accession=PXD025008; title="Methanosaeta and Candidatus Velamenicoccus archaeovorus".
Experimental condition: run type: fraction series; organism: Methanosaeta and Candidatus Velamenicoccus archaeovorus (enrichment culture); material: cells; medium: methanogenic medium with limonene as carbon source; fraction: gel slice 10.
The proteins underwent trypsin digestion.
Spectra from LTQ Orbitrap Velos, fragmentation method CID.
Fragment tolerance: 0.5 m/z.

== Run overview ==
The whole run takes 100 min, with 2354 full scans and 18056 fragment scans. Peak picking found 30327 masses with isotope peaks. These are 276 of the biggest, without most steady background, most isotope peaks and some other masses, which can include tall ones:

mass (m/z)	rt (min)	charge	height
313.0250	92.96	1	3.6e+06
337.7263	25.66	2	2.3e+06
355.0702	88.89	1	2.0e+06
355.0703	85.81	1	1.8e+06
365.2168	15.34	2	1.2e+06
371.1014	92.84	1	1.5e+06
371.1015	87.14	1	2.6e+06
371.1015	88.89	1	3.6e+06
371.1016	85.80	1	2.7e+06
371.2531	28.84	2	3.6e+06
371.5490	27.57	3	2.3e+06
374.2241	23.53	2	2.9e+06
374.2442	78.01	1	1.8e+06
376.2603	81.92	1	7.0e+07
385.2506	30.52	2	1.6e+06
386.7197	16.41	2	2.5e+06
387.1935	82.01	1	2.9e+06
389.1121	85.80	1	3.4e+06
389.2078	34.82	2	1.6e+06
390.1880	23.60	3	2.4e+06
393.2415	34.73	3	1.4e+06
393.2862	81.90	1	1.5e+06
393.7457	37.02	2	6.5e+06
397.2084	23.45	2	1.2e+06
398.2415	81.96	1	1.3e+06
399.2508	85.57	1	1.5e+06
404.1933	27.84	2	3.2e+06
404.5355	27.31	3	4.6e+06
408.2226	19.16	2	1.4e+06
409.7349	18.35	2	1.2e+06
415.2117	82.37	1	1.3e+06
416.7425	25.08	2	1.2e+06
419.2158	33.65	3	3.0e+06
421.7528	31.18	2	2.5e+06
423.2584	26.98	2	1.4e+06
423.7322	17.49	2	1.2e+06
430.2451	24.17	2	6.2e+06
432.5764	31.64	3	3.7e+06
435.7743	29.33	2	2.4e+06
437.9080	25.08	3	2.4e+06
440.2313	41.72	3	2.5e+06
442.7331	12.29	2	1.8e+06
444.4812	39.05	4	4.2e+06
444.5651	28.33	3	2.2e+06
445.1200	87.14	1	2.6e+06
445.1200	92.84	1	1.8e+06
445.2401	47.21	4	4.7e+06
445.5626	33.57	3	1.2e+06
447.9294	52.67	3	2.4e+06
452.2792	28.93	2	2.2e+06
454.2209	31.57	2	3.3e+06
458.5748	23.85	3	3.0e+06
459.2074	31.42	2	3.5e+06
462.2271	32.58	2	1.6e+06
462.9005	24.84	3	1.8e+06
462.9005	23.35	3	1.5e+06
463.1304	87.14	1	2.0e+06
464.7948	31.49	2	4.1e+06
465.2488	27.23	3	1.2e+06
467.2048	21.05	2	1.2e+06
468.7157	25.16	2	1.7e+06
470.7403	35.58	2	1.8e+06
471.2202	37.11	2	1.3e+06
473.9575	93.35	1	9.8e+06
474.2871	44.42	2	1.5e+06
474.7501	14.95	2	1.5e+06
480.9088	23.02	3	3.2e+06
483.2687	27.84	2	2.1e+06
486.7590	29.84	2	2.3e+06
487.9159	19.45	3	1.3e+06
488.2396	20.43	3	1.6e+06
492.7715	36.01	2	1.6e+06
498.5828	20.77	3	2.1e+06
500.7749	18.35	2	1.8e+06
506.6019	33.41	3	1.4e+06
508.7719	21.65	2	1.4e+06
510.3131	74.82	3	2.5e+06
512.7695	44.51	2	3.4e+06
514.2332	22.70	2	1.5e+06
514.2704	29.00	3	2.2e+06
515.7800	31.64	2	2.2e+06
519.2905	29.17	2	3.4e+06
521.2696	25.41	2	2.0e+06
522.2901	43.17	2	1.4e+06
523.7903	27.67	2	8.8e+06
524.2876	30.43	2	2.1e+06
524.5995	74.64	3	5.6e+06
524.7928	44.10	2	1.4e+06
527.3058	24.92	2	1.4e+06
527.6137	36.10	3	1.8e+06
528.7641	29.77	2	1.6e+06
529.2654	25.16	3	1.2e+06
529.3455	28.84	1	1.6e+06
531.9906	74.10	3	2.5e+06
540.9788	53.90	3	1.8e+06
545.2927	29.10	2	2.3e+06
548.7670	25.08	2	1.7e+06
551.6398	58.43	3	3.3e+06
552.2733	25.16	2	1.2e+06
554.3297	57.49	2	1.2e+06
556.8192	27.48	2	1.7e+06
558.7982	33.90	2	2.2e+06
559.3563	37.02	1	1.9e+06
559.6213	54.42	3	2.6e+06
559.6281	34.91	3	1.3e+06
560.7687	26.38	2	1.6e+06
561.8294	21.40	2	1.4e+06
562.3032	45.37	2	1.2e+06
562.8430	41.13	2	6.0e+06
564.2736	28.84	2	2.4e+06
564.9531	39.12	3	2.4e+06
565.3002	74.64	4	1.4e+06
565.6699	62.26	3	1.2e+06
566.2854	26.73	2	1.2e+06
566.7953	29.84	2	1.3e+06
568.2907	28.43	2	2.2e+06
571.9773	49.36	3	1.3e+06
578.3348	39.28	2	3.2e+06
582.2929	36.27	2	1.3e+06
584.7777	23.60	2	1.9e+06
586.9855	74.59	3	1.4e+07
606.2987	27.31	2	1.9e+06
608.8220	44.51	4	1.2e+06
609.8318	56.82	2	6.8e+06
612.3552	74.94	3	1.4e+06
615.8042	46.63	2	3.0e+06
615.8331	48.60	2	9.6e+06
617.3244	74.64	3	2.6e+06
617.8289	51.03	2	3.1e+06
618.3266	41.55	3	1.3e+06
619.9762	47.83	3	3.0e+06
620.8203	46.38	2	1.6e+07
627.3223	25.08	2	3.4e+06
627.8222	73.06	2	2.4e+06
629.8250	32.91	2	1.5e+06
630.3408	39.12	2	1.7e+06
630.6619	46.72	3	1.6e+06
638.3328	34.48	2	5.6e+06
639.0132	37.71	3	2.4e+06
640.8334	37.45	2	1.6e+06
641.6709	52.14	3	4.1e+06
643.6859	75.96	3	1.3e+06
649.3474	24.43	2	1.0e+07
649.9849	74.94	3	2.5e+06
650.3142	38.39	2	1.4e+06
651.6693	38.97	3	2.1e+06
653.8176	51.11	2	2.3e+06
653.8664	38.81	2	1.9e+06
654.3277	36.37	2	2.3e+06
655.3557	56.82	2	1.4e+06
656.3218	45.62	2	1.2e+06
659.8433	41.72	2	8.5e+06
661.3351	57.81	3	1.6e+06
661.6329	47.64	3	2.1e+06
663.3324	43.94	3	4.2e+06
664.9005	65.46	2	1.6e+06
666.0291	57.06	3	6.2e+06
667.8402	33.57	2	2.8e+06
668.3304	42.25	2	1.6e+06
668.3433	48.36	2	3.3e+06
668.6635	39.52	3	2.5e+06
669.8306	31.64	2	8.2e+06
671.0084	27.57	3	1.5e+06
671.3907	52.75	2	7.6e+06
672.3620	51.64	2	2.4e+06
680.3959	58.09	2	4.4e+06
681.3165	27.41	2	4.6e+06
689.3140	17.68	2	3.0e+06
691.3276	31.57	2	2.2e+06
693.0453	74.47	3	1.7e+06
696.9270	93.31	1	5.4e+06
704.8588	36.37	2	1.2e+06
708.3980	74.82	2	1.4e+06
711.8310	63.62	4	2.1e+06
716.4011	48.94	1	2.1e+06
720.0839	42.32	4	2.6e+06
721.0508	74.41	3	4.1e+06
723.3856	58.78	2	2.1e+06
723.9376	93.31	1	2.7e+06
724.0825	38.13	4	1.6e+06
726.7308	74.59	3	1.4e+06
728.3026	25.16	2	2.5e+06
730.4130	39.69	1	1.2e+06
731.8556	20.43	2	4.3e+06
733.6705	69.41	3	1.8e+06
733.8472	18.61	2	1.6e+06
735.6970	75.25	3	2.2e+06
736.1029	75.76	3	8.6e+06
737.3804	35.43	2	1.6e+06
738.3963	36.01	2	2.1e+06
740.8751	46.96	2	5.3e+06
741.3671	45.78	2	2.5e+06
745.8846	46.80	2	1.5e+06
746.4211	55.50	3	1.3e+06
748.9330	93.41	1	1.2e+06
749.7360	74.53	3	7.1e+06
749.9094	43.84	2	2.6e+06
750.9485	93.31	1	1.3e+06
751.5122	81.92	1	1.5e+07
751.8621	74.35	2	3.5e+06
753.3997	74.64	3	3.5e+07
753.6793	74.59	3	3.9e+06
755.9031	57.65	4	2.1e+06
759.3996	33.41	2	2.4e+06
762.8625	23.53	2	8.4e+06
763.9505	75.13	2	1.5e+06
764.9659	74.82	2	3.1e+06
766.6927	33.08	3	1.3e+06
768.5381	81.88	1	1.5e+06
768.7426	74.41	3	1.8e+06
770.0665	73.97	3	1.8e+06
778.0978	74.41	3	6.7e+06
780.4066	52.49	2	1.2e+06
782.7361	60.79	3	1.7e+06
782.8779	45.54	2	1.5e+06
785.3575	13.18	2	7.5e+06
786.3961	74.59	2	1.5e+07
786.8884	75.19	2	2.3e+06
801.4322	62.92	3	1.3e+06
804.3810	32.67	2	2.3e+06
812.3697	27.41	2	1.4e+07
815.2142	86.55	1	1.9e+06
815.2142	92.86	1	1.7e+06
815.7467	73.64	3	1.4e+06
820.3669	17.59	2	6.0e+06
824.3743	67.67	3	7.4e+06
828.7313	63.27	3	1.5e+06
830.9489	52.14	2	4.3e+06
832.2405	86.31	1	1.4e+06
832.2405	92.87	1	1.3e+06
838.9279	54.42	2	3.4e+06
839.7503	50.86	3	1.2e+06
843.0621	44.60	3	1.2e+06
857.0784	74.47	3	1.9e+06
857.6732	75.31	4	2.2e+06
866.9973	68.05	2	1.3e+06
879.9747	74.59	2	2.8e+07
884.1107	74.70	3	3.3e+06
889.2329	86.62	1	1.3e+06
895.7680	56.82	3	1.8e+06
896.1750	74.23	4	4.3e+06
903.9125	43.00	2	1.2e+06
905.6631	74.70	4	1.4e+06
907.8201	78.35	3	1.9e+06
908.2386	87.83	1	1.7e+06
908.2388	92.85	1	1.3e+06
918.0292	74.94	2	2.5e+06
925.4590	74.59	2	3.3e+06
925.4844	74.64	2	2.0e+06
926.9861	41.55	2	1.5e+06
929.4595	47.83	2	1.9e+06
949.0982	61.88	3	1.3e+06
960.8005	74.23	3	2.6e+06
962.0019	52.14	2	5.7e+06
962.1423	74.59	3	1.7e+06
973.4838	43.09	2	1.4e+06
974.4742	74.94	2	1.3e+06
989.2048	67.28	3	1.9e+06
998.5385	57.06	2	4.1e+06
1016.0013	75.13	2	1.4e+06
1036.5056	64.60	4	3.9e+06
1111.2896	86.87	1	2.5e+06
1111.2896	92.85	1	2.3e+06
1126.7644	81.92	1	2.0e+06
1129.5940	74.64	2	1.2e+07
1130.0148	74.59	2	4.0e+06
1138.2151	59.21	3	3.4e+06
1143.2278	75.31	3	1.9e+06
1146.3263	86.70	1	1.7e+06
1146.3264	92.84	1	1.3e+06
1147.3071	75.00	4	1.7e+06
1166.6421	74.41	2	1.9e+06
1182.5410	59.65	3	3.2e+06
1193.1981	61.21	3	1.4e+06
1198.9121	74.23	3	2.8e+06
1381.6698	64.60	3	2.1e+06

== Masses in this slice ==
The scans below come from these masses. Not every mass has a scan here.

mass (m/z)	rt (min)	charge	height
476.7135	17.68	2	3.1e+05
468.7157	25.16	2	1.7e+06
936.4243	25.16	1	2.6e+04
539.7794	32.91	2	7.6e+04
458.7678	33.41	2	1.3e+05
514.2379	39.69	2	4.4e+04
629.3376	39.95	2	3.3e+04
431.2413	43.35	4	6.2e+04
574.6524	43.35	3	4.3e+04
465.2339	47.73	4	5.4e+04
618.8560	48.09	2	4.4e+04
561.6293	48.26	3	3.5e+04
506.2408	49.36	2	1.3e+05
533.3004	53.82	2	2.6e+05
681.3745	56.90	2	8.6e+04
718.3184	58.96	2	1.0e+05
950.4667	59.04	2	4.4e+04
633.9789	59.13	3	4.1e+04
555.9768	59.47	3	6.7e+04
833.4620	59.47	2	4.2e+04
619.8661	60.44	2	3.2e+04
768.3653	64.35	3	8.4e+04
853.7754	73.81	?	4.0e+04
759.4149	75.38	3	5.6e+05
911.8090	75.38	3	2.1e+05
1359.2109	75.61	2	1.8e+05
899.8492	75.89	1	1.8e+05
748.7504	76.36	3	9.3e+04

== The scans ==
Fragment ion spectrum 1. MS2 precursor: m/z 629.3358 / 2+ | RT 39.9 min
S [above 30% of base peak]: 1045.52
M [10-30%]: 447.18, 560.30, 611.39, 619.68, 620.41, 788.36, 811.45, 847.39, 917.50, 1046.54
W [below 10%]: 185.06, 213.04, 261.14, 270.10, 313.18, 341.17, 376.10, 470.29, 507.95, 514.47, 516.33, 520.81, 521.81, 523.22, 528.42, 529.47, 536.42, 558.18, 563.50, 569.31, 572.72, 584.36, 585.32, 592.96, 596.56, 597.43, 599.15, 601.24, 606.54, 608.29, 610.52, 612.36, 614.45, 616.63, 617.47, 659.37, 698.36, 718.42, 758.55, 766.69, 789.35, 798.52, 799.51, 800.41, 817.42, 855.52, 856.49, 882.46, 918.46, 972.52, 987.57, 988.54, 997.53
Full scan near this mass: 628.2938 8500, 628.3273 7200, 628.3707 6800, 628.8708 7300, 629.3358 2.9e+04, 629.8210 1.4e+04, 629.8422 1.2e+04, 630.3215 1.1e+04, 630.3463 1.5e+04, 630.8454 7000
Explained peaks:
261.14 y3
376.10 y4
447.18 y5
560.30 y6
659.37 y7
788.36 y8
917.50 y9
988.54 y10
1045.52 y11
523.22 y11^2
572.72 y12^2
270.10 b3
341.17 b4
470.29 b5
599.15 b6
698.36 b7
811.45 b8
882.46 b9
997.53 b10
185.06 a2
313.18 a4
620.41 parent-H2O^2
789.35 y8+i
918.46 y9+i
1046.54 y11+i
Potential peptides:
- IVGAEEVLADGGK	99%

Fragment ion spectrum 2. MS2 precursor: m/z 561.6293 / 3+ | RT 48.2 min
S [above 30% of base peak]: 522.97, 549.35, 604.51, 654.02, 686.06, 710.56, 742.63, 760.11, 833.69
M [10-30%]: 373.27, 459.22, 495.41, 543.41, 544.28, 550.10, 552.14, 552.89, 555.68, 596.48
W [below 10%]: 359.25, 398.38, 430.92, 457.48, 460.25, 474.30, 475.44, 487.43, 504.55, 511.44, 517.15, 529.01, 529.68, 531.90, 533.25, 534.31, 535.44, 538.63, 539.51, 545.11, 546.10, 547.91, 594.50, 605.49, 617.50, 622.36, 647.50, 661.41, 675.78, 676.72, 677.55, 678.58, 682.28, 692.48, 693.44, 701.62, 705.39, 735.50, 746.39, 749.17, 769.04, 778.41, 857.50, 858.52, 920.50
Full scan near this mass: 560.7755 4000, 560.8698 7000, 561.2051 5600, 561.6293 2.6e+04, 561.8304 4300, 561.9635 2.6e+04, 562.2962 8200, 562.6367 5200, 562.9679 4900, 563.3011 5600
Explained peaks:
359.25 y3
474.30 y4
373.27 y6^2
430.92 y7^2
487.43 y8^2
522.97 y9^2
604.51 y10^2
686.06 y11^2
742.63 y12^2
495.41 y12^3
459.22 b4-NH3
596.48 b10-H2O^2
654.02 b11-H2O^2
760.11 b13-H2O^2
710.56 b12-H2O^2 or b6
769.04 b13^2 or y13-H2O^2
555.68 parent-H2O^3
460.25 b4-NH3+i
Potential peptides:
- QALYYAIDRDDLVK	99%

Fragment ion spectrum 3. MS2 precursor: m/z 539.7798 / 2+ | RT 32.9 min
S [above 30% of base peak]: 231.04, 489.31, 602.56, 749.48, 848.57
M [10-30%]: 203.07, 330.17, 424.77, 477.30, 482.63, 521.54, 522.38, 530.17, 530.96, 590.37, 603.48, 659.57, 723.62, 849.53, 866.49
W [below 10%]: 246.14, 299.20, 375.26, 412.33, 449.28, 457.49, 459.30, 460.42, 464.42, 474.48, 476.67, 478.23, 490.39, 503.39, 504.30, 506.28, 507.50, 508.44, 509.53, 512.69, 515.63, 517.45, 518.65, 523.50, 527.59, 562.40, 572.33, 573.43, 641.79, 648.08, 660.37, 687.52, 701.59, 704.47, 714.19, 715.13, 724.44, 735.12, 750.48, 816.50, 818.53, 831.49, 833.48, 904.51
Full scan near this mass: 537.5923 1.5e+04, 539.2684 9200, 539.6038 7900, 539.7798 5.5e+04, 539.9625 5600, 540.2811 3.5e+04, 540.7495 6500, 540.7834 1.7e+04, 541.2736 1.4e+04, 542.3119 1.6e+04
Explained peaks:
246.14 y2
375.26 y3
489.31 y4
602.56 y5
749.48 y6
848.57 y7
424.77 y7^2
231.04 b2
330.17 b3
477.30 b4
590.37 b5
704.47 b6
833.48 b7
904.51 b8
831.49 y7-NH3
459.30 b4-H2O
572.33 b5-H2O
816.50 b7-NH3
203.07 a2
449.28 a4
562.40 a5
530.96 parent-H2O^2
478.23 b4+i
490.39 y4+i
573.43 b5-H2O+i
603.48 y5+i
750.48 y6+i
849.53 y7+i
Potential peptides:
- TEVFLNEAR	99%

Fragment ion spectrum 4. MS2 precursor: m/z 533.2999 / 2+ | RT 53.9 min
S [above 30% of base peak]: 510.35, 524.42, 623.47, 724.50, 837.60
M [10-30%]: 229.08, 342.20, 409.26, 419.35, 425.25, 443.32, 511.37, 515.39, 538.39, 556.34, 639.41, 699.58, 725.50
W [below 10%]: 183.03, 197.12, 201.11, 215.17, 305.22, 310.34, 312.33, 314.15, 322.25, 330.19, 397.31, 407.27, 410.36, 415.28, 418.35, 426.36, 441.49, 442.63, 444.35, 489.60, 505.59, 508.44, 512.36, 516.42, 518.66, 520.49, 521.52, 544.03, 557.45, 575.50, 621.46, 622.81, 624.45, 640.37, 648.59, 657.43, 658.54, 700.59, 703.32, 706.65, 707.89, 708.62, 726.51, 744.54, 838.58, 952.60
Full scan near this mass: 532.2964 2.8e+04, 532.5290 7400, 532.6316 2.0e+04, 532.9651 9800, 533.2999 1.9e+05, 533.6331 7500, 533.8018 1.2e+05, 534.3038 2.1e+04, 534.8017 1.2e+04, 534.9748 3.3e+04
Explained peaks: nothing assigned
Potential peptides: no confident match

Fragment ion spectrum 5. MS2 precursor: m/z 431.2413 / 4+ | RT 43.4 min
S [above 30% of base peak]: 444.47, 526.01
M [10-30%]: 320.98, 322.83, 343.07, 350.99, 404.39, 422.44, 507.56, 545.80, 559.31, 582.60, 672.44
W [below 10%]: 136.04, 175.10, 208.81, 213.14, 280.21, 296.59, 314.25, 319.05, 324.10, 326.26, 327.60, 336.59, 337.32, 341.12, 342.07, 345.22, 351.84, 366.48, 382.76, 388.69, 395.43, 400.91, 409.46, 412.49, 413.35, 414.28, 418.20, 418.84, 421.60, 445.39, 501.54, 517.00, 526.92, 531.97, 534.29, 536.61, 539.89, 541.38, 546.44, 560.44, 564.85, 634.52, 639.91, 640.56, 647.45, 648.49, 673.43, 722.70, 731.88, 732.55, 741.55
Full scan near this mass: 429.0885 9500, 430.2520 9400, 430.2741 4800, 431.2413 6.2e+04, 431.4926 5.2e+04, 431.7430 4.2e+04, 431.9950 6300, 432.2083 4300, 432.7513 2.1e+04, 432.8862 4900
Explained peaks:
444.47 y8^2
526.01 y9^2
350.99 y9^3
582.60 y10^2
507.56 y13^3
545.80 y14^3
559.31 b5
672.44 b6
517.00 y9-H2O^2
136.04 Y immonium
560.44 b5+i
673.43 b6+i
Potential peptides:
- SDKIDLYSDRGVLLK	65%
- SDKIDIYSDRGVLLK	35%
I/L variants: identical fragment masses.

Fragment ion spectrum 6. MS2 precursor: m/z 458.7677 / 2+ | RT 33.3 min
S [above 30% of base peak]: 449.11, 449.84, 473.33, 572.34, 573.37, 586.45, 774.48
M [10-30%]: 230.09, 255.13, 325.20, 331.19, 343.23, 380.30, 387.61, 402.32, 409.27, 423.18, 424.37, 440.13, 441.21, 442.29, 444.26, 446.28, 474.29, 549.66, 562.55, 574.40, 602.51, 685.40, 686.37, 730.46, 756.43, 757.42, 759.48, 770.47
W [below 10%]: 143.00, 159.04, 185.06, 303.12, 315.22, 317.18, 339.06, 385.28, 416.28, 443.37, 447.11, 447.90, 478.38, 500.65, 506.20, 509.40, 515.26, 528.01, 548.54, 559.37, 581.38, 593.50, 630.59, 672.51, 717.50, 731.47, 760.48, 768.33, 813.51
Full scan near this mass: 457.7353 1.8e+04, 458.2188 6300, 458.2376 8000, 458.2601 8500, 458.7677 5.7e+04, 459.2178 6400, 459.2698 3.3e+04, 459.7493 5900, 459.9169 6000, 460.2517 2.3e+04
Explained peaks:
402.32 y4
473.33 y5
586.45 y6
717.50 y7
774.48 y8
143.00 b2
444.26 b5
515.26 b6
770.47 b9
385.28 y4-NH3
303.12 a4
416.28 a5
331.19 b4 or y3
449.84 parent-H2O^2
474.29 y5+i
Potential peptides:
- AAGMIAAALK	99%

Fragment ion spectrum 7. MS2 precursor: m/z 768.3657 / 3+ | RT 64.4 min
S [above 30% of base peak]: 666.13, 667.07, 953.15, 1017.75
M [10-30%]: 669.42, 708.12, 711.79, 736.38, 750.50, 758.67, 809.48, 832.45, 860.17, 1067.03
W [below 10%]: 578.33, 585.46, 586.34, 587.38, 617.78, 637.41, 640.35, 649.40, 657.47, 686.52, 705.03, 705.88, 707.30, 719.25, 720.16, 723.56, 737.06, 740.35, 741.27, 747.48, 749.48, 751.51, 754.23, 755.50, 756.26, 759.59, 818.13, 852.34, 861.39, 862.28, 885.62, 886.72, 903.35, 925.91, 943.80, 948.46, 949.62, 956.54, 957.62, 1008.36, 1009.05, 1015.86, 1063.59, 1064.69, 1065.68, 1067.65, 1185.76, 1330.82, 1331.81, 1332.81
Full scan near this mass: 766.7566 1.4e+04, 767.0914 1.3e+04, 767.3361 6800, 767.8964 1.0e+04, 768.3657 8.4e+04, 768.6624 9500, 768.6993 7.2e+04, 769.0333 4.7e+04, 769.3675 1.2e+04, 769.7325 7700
Explained peaks:
669.42 y5
832.45 y6
903.35 y7
637.41 y10^2
723.56 y12^2
809.48 y14^2
860.17 y15^2
953.15 y16^2
1017.75 y17^2
1067.03 y18^2
711.79 y18^3
736.38 b14^2
Potential peptides:
- GIVEWTGDTALKEAYSEYDR	99%

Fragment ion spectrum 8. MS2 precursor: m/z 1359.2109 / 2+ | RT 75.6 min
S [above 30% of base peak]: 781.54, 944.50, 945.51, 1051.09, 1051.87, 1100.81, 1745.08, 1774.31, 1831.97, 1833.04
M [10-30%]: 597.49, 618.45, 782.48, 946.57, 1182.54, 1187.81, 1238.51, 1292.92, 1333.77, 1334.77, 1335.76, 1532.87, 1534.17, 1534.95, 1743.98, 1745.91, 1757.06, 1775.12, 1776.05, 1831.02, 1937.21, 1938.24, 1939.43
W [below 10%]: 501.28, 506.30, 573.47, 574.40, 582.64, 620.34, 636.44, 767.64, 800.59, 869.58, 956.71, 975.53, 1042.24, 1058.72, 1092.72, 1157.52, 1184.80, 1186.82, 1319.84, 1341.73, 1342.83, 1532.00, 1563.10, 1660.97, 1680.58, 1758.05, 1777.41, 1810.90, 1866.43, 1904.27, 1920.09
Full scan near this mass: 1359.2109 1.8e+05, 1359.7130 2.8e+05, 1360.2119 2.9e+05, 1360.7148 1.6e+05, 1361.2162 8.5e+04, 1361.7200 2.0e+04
Explained peaks:
597.49 y5
781.54 y7
944.50 y8
1186.82 y10
1333.77 y11
767.64 y13^2
1743.98 y15
1831.02 y16
1238.51 y22^2
618.45 b5
1184.80 b11
1532.00 b14
1660.97 b15
1937.21 b17
501.28 b4-H2O
869.58 b8-H2O
956.71 b9-H2O
1920.09 b17-NH3
1334.77 y11+i
1938.24 b17+i
Potential peptides:
- ELLYVPTASPISIFEIYPSGYVMK	90%

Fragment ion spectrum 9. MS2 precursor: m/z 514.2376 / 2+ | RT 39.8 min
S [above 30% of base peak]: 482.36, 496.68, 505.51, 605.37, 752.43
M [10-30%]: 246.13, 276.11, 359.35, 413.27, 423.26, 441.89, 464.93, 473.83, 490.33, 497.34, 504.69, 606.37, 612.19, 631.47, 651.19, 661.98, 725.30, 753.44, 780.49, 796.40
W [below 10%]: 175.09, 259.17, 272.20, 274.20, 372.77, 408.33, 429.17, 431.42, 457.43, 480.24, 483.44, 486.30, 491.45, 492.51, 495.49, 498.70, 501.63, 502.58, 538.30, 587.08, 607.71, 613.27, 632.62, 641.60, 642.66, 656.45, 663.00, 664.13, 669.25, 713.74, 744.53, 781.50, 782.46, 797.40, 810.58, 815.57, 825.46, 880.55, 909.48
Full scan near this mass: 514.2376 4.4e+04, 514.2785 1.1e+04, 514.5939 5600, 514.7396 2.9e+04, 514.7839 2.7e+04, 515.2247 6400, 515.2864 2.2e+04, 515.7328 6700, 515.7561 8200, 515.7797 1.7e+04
Explained peaks:
175.09 y1
246.13 y2
359.35 y3
490.33 y4
605.37 y5
752.43 y6
880.55 y7
276.11 b2
423.26 b3
538.30 b4
669.25 b5
782.46 b6
259.17 b2-NH3
651.19 b5-H2O
825.46 a7
505.51 parent-H2O^2
491.45 y4+i
606.37 y5+i
753.44 y6+i
Potential peptides:
- M[+15.9949]QFDMLAR	99%

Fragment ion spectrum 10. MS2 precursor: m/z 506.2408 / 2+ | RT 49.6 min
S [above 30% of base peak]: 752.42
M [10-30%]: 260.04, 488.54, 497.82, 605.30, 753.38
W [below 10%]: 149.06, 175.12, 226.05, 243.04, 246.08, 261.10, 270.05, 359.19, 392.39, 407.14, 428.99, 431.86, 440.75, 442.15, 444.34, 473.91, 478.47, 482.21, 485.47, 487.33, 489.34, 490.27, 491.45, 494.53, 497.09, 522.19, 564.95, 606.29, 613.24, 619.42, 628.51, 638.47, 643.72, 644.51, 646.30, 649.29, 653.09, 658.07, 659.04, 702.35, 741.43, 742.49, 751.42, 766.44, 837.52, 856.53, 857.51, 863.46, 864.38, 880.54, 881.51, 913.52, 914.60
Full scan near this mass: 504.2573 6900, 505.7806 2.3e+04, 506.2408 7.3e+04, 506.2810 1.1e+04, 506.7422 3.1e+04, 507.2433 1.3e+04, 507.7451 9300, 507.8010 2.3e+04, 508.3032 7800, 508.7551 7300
Compared with scan 9, this peptide measures about 15.99 Da lighter. The peaks in common include that scan's y2, y3, y5, y6 and y7. Shifted by that mass: that scan's b2 to 260.04, b3 to 407.14, b4 to 522.19, b6 to 766.44.
Explained peaks:
246.08 y2
359.19 y3
605.30 y5
752.42 y6
880.54 y7
440.75 y7^2
260.04 b2
407.14 b3
522.19 b4
766.44 b6
431.86 y7-H2O^2
243.04 b2-NH3
606.29 y5+i
753.38 y6+i
881.51 y7+i
Potential peptides:
- MQFDMLAR	99%

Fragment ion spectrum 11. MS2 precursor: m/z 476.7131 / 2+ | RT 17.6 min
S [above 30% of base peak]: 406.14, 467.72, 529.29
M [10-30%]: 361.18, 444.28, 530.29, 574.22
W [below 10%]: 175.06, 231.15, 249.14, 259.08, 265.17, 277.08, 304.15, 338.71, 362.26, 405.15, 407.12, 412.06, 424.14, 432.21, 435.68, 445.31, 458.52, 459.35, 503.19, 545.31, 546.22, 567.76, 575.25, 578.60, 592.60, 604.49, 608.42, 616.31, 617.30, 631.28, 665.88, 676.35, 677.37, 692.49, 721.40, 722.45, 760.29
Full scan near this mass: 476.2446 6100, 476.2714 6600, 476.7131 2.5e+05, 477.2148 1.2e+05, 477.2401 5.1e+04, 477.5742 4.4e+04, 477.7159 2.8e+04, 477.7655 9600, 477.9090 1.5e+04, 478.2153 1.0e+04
Explained peaks:
175.06 y1
304.15 y2
361.18 y3
432.21 y4
529.29 y5
676.35 y6
338.71 y6^2
424.14 b3
406.14 b3-H2O
574.22 b5-H2O
631.28 b6-H2O
760.29 b7-H2O
467.72 parent-H2O^2
362.26 y3+i
530.29 y5+i
677.37 y6+i
Potential peptides:
- EFM[+15.9949]PAGER	99%

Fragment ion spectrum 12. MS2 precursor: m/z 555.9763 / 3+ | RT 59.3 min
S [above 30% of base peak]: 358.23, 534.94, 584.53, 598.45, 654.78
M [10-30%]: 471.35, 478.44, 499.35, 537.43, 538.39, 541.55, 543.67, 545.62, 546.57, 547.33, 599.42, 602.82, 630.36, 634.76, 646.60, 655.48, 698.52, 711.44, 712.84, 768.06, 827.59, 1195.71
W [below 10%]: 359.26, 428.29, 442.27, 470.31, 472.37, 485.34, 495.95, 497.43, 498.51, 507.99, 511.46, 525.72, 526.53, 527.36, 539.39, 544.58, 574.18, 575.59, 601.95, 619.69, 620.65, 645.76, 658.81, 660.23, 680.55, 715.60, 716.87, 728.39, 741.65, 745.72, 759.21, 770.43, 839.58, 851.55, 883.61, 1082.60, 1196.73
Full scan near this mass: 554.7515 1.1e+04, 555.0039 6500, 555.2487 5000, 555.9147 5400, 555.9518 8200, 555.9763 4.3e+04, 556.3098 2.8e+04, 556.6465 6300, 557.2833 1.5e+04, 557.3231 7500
Explained peaks:
358.23 y4
471.35 y5
698.52 y7
827.59 y8
478.44 y9^2
534.94 y10^2
712.84 y14^2
428.29 b5
499.35 b6
711.44 b8
839.58 b9
1082.60 b11
1195.71 b12
654.78 b13^2
680.55 y7-H2O
584.53 y6 or y11^2
598.45 b7 or b12^2
359.26 y4+i
472.37 y5+i
1196.73 b12+i
Potential peptides:
- AGIDAAVIQENLIPGGK	99%

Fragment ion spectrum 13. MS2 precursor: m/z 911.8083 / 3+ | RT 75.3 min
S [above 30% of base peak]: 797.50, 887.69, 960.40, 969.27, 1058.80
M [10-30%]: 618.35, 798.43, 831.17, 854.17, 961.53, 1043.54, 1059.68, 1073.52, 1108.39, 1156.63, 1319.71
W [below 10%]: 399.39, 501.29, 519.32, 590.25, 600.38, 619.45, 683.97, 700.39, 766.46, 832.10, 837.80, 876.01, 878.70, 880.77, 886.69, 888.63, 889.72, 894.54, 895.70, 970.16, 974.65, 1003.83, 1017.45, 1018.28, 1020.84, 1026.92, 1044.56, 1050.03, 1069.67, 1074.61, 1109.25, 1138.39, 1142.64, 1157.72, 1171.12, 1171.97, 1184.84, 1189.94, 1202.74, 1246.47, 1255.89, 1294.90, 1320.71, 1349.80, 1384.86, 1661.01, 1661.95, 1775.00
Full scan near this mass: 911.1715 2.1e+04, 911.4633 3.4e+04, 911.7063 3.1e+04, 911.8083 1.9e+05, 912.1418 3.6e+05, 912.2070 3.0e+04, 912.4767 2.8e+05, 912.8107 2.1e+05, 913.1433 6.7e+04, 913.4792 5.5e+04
Compared with scan 8, this peptide measures about 16.00 Da heavier. Shared peaks include scan 8's b5, b11 and b15. Moved by the same mass, divided by the ion's charge: that scan's y7 to 797.50, y8 to 960.40, y10 to 1202.74, y11 to 1349.80, y22^2 to 1246.47.
Explained peaks:
700.39 y6
797.50 y7
399.39 y7^2
960.40 y8
1073.52 y9
1202.74 y10
1349.80 y11
880.77 y15^2
1058.80 y19^2
1108.39 y20^2
1189.94 y21^2
1246.47 y22^2
519.32 b4
618.35 b5
974.65 b9
1184.84 b11
1384.86 b13
1661.01 b15
831.17 b15^2
969.27 b17^2
1171.12 b21^2
501.29 b4-H2O
600.38 b5-H2O
683.97 b13-H2O^2
878.70 b16-H2O^2
1043.54 a10
1156.63 a11
887.69 b16^2 or b8
619.45 b5+i
798.43 y7+i
961.53 y8+i
1074.61 y9+i
1661.95 b15+i
Potential peptides:
- ELLYVPTASPISIFEIYPSGYVM[+15.9949]K	99%

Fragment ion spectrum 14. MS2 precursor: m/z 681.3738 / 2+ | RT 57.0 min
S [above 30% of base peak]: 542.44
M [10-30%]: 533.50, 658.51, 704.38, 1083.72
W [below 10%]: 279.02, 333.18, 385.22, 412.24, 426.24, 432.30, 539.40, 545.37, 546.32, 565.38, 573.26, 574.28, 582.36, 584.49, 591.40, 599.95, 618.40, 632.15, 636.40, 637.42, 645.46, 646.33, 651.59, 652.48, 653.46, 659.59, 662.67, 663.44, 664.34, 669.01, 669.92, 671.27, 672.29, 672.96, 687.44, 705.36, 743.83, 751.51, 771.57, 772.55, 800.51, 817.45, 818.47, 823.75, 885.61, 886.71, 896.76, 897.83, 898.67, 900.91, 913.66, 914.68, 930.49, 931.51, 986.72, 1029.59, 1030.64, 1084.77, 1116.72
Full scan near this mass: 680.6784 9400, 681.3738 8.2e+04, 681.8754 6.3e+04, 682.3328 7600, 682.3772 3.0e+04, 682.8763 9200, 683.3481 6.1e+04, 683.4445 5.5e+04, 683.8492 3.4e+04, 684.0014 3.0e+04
Explained peaks:
333.18 y3
432.30 y4
545.37 y5
658.51 y6
771.57 y7
885.61 y8
986.72 y9
1083.72 y10
542.44 y10^2
599.95 y11^2
279.02 b2
704.38 b6
817.45 b7
930.49 b8
1029.59 b9
533.50 y10-H2O^2
574.28 b5-NH3
913.66 b8-NH3
672.29 parent-H2O^2
546.32 y5+i
659.59 y6+i
705.36 b6+i
772.55 y7+i
818.47 b7+i
886.71 y8+i
914.68 b8-NH3+i
931.51 b8+i
1030.64 b9+i
1084.77 y10+i
Potential peptides:
- YDPTNILIVSAR	99%

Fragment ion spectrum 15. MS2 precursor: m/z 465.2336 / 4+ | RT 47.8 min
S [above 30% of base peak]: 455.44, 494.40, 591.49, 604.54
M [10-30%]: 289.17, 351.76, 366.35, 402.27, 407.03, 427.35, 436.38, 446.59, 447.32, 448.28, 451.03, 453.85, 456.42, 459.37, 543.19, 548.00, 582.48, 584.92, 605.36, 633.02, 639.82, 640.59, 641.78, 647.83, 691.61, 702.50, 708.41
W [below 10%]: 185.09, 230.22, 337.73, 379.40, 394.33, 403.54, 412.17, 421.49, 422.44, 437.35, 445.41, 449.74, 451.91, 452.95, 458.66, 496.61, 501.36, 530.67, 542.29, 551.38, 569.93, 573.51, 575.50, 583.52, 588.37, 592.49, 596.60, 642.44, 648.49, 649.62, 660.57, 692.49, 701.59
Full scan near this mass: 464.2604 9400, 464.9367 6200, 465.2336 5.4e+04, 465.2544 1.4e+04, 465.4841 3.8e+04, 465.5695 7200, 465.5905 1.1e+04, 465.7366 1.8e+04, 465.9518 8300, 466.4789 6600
Explained peaks:
289.17 y2
402.27 y3
459.37 y4
494.40 y10^2
708.41 b6
Potential peptides:
- AYTPQFYPGSTSVGINR	90%

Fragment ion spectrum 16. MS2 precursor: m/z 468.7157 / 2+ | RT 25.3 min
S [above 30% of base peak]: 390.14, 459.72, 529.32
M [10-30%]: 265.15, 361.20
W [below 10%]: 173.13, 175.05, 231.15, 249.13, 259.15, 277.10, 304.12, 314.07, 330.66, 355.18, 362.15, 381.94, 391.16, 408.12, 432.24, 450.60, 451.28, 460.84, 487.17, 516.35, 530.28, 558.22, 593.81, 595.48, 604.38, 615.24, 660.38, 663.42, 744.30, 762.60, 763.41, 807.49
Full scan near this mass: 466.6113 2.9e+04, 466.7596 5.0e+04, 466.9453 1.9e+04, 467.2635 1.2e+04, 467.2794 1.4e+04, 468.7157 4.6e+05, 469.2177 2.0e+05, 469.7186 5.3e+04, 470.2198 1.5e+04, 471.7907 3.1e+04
Against scan 11, the neutral mass is about 15.99 Da lighter. Shared peaks include that scan's y1, y3, y4 and y5. Shifted by that mass, divided by the ion's charge: scan 11's b3 to 408.12, y6 to 660.38, y6^2 to 330.66.
Explained peaks:
175.05 y1
361.20 y3
432.24 y4
529.32 y5
265.15 y5^2
660.38 y6
330.66 y6^2
277.10 b2
408.12 b3
390.14 b3-H2O
487.17 b4-H2O
558.22 b5-H2O
744.30 b7-H2O
459.72 parent-H2O^2
362.15 y3+i
530.28 y5+i
Potential peptides:
- EFMPAGER	99%

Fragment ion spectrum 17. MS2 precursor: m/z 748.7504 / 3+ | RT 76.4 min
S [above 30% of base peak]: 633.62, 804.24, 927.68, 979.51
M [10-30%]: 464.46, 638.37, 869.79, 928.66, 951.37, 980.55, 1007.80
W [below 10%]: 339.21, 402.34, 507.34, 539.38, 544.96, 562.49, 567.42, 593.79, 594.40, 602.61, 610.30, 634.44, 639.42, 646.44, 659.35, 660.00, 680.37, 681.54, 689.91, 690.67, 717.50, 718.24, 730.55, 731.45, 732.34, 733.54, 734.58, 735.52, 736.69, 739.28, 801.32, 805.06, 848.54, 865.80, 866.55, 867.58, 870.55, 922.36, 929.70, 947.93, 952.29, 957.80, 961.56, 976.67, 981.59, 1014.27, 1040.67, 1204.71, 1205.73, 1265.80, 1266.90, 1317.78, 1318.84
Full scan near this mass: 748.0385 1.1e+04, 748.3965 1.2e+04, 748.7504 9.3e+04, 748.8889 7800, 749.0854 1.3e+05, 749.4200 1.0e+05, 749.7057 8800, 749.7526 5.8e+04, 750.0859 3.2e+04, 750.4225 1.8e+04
Explained peaks:
402.34 y4
646.44 y6
717.50 y7
927.68 y9
464.46 y9^2
1265.80 y12
633.62 y12^2
689.91 y13^2
804.24 y15^2
869.79 y16^2
951.37 y17^2
1007.80 y18^2
507.34 b4
638.37 b5
866.55 b7
979.51 b8
1204.71 b10
1317.78 b11
659.35 b11^2
957.80 b17^2
1014.27 b18^2
848.54 b7-H2O
639.42 b5+i
867.58 b7+i
928.66 y9+i
980.55 b8+i
1205.73 b10+i
1266.90 y12+i
1318.84 b11+i
Potential peptides:
- VMLYMPMIPQLPIAMLAIAK	99%

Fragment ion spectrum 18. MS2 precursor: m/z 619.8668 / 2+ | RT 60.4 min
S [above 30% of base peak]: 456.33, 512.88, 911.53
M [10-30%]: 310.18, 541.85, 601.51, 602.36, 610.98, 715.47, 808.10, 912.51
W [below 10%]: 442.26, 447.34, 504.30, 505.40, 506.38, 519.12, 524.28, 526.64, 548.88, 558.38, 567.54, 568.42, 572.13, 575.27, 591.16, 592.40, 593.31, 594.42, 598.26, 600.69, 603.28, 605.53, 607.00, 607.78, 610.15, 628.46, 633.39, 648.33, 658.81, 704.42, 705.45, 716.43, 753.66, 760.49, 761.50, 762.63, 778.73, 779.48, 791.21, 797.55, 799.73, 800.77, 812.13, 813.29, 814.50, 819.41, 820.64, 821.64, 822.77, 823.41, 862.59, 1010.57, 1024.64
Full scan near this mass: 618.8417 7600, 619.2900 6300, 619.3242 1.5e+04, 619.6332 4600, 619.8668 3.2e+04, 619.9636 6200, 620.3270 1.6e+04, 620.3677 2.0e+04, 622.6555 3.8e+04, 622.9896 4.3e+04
Explained peaks:
442.26 y4
628.46 y5
715.47 y6
814.50 y7
911.53 y8
456.33 y8^2
1024.64 y9
512.88 y9^2
524.28 b5
310.18 b3-H2O
506.38 b5-H2O
593.31 b6-H2O
779.48 b7-H2O
610.98 parent-H2O^2
716.43 y6+i
912.51 y8+i
Potential peptides:
- LTIPVSWPVAR	95%

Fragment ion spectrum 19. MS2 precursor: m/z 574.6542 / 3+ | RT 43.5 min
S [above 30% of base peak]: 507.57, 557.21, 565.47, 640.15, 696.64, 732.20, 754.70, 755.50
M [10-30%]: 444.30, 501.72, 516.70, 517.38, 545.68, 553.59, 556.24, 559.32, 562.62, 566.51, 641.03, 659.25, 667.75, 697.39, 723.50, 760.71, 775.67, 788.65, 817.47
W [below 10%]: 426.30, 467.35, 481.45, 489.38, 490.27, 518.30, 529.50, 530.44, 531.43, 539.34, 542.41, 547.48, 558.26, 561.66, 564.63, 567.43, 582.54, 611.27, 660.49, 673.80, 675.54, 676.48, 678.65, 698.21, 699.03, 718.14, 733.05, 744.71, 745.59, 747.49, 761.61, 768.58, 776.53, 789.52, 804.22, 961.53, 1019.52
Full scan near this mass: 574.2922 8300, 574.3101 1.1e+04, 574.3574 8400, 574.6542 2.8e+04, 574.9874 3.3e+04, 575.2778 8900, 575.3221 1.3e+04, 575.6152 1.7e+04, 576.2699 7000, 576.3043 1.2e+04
Explained peaks:
529.50 y5
582.54 y10^2
640.15 y11^2
696.64 y12^2
760.71 y13^2
507.57 y13^3
559.32 b5
675.54 b12^2
732.20 b13^2
788.65 b14^2
426.30 b4-H2O
1019.52 b9-H2O
444.30 b4 or y8^2
Potential peptides:
- SDKIDLYSDRGVLLK	65%
- SDKIDIYSDRGVLLK	30%
I/L variants: identical fragment masses.

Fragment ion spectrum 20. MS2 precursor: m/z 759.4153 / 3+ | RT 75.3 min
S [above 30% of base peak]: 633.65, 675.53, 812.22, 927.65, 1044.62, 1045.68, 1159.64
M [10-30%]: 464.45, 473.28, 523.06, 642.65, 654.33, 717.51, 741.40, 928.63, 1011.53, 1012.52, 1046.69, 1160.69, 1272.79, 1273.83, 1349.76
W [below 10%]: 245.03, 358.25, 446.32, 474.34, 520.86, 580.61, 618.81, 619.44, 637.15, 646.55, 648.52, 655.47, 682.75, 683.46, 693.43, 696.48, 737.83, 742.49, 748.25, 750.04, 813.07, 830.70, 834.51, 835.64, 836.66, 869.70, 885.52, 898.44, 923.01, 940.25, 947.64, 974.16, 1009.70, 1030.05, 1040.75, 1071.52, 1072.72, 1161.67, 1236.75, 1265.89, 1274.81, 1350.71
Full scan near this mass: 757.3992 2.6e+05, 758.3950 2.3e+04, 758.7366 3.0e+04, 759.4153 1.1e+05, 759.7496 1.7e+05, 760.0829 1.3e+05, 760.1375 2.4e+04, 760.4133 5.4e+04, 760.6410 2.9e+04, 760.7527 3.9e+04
Relative to scan 17, this peptide measures about 31.99 Da heavier. Shared peaks include that scan's y6, y7, y9, y9^2, y12 and y12^2. Shifted by that mass, divided by the ion's charge: that scan's b7 to 898.44, b8 to 1011.53, b10 to 1236.75, b11 to 1349.76, b11^2 to 675.53.
Explained peaks:
646.55 y6
717.51 y7
830.70 y8
927.65 y9
464.45 y9^2
1040.75 y10
520.86 y10^2
1265.89 y12
633.65 y12^2
812.22 y15^2
885.52 y16^2
654.33 b5
898.44 b7
1011.53 b8
1236.75 b10
618.81 b10^2
1349.76 b11
675.53 b11^2
1030.05 b18^2
655.47 b5+i
928.63 y9+i
1012.52 b8+i
1350.71 b11+i
Potential peptides:
- VMLYM[+15.9949]PM[+15.9949]IPQLPIAMLAIAK	50%
- VM[+15.9949]LYMPM[+15.9949]IPQLPIAMLAIAK	40%
Same sequence; the site is what is uncertain.

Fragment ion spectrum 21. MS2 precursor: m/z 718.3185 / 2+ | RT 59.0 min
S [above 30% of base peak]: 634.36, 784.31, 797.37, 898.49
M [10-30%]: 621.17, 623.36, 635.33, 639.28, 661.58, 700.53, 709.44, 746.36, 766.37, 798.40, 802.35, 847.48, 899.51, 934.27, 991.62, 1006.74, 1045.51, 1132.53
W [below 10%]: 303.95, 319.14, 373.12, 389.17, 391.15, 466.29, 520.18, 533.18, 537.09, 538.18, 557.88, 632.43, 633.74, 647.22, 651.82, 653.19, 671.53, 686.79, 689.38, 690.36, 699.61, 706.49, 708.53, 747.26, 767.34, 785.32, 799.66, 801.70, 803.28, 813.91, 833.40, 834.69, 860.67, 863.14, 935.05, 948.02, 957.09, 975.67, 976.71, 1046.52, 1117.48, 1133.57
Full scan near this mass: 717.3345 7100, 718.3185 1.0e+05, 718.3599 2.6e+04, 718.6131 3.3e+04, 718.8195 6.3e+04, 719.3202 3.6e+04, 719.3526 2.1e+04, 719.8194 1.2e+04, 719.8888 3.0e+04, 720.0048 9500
Explained peaks:
319.14 y3
466.29 y4
634.36 y6
797.37 y7
898.49 y8
1045.51 y9
1132.53 y10
632.43 y11^2
391.15 b4
538.18 b5
639.28 b6
802.35 b7
1117.48 b10
557.88 y10-H2O^2
623.36 y11-H2O^2
373.12 b4-H2O
520.18 b5-H2O
621.17 b6-H2O
784.31 b7-H2O
709.44 parent-H2O^2
635.33 y6+i
785.32 b7-H2O+i
798.40 y7+i
803.28 b7+i
899.51 y8+i
1046.52 y9+i
1133.57 y10+i
Potential peptides:
- DGMSFTYPAFSGR	99%

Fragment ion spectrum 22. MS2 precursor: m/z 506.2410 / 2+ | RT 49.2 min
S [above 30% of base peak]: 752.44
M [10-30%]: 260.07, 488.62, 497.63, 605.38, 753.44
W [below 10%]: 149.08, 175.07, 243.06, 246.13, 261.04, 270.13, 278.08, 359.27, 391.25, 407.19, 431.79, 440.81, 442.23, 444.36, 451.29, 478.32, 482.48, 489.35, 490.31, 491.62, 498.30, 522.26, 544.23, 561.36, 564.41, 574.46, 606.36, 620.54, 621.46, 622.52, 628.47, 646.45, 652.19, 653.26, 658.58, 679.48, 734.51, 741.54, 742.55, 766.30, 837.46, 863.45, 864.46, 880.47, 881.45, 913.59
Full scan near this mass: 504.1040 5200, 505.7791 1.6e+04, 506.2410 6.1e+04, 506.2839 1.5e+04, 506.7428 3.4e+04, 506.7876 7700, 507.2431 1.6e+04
The same precursor as scan 10 and at about the same time. Recurring here: that scan's b4, b6, y2, y3, y5, y6, y7 and y7^2.
Explained peaks:
246.13 y2
359.27 y3
605.38 y5
752.44 y6
880.47 y7
440.81 y7^2
260.07 b2
407.19 b3
522.26 b4
653.26 b5
766.30 b6
734.51 y6-H2O
431.79 y7-H2O^2
243.06 b2-NH3
606.36 y5+i
753.44 y6+i
881.45 y7+i
Potential peptides:
- MQFDMLAR	99%

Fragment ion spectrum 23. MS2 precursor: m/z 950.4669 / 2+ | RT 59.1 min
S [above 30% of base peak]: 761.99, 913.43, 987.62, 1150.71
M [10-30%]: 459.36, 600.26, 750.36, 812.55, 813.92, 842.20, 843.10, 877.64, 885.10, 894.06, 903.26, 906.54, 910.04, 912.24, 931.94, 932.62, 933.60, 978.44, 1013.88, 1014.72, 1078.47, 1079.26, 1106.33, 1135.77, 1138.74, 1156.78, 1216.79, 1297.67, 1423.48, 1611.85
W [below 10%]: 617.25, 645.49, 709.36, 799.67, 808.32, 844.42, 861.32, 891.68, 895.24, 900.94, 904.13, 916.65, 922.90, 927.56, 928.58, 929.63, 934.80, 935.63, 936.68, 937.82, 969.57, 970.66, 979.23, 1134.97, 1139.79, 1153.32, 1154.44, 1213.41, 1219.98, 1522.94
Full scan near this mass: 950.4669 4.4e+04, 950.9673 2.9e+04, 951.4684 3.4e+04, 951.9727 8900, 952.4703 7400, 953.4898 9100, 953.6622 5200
Explained peaks:
459.36 y4
645.49 y6
987.62 y10
1150.71 y11
1297.67 y12
1522.94 y14
761.99 y14^2
812.55 y15^2
894.06 y16^2
750.36 b6
913.43 b7
1611.85 b15
969.57 y10-H2O
Potential peptides:
- [+42.0106]-AYTPQFYPGSTSVGINR	99%

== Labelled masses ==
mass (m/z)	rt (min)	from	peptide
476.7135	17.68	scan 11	EFM[+15.9949]PAGER
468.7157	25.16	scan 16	EFMPAGER
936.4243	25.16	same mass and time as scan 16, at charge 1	EFMPAGER
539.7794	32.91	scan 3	TEVFLNEAR
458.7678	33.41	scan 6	AAGMIAAALK
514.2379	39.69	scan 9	M[+15.9949]QFDMLAR
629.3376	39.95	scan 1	IVGAEEVLADGGK
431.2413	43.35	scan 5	SDKIDLYSDRGVLLK (I or L uncertain)
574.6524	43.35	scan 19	SDKIDLYSDRGVLLK (I or L uncertain)
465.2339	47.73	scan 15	AYTPQFYPGSTSVGINR
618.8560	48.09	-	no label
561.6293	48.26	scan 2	QALYYAIDRDDLVK
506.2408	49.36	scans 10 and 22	MQFDMLAR
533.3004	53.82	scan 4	no label
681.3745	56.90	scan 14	YDPTNILIVSAR
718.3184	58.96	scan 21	DGMSFTYPAFSGR
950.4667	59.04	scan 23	[+42.0106]-AYTPQFYPGSTSVGINR
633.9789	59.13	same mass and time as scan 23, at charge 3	[+42.0106]-AYTPQFYPGSTSVGINR
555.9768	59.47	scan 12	AGIDAAVIQENLIPGGK
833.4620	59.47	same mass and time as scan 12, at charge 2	AGIDAAVIQENLIPGGK
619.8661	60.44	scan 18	LTIPVSWPVAR
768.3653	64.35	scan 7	GIVEWTGDTALKEAYSEYDR
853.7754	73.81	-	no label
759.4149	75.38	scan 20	VMLYM[+15.9949]PM[+15.9949]IPQLPIAMLAIAK (site uncertain)
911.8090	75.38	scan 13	ELLYVPTASPISIFEIYPSGYVM[+15.9949]K
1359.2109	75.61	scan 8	ELLYVPTASPISIFEIYPSGYVMK
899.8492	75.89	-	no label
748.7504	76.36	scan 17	VMLYMPMIPQLPIAMLAIAK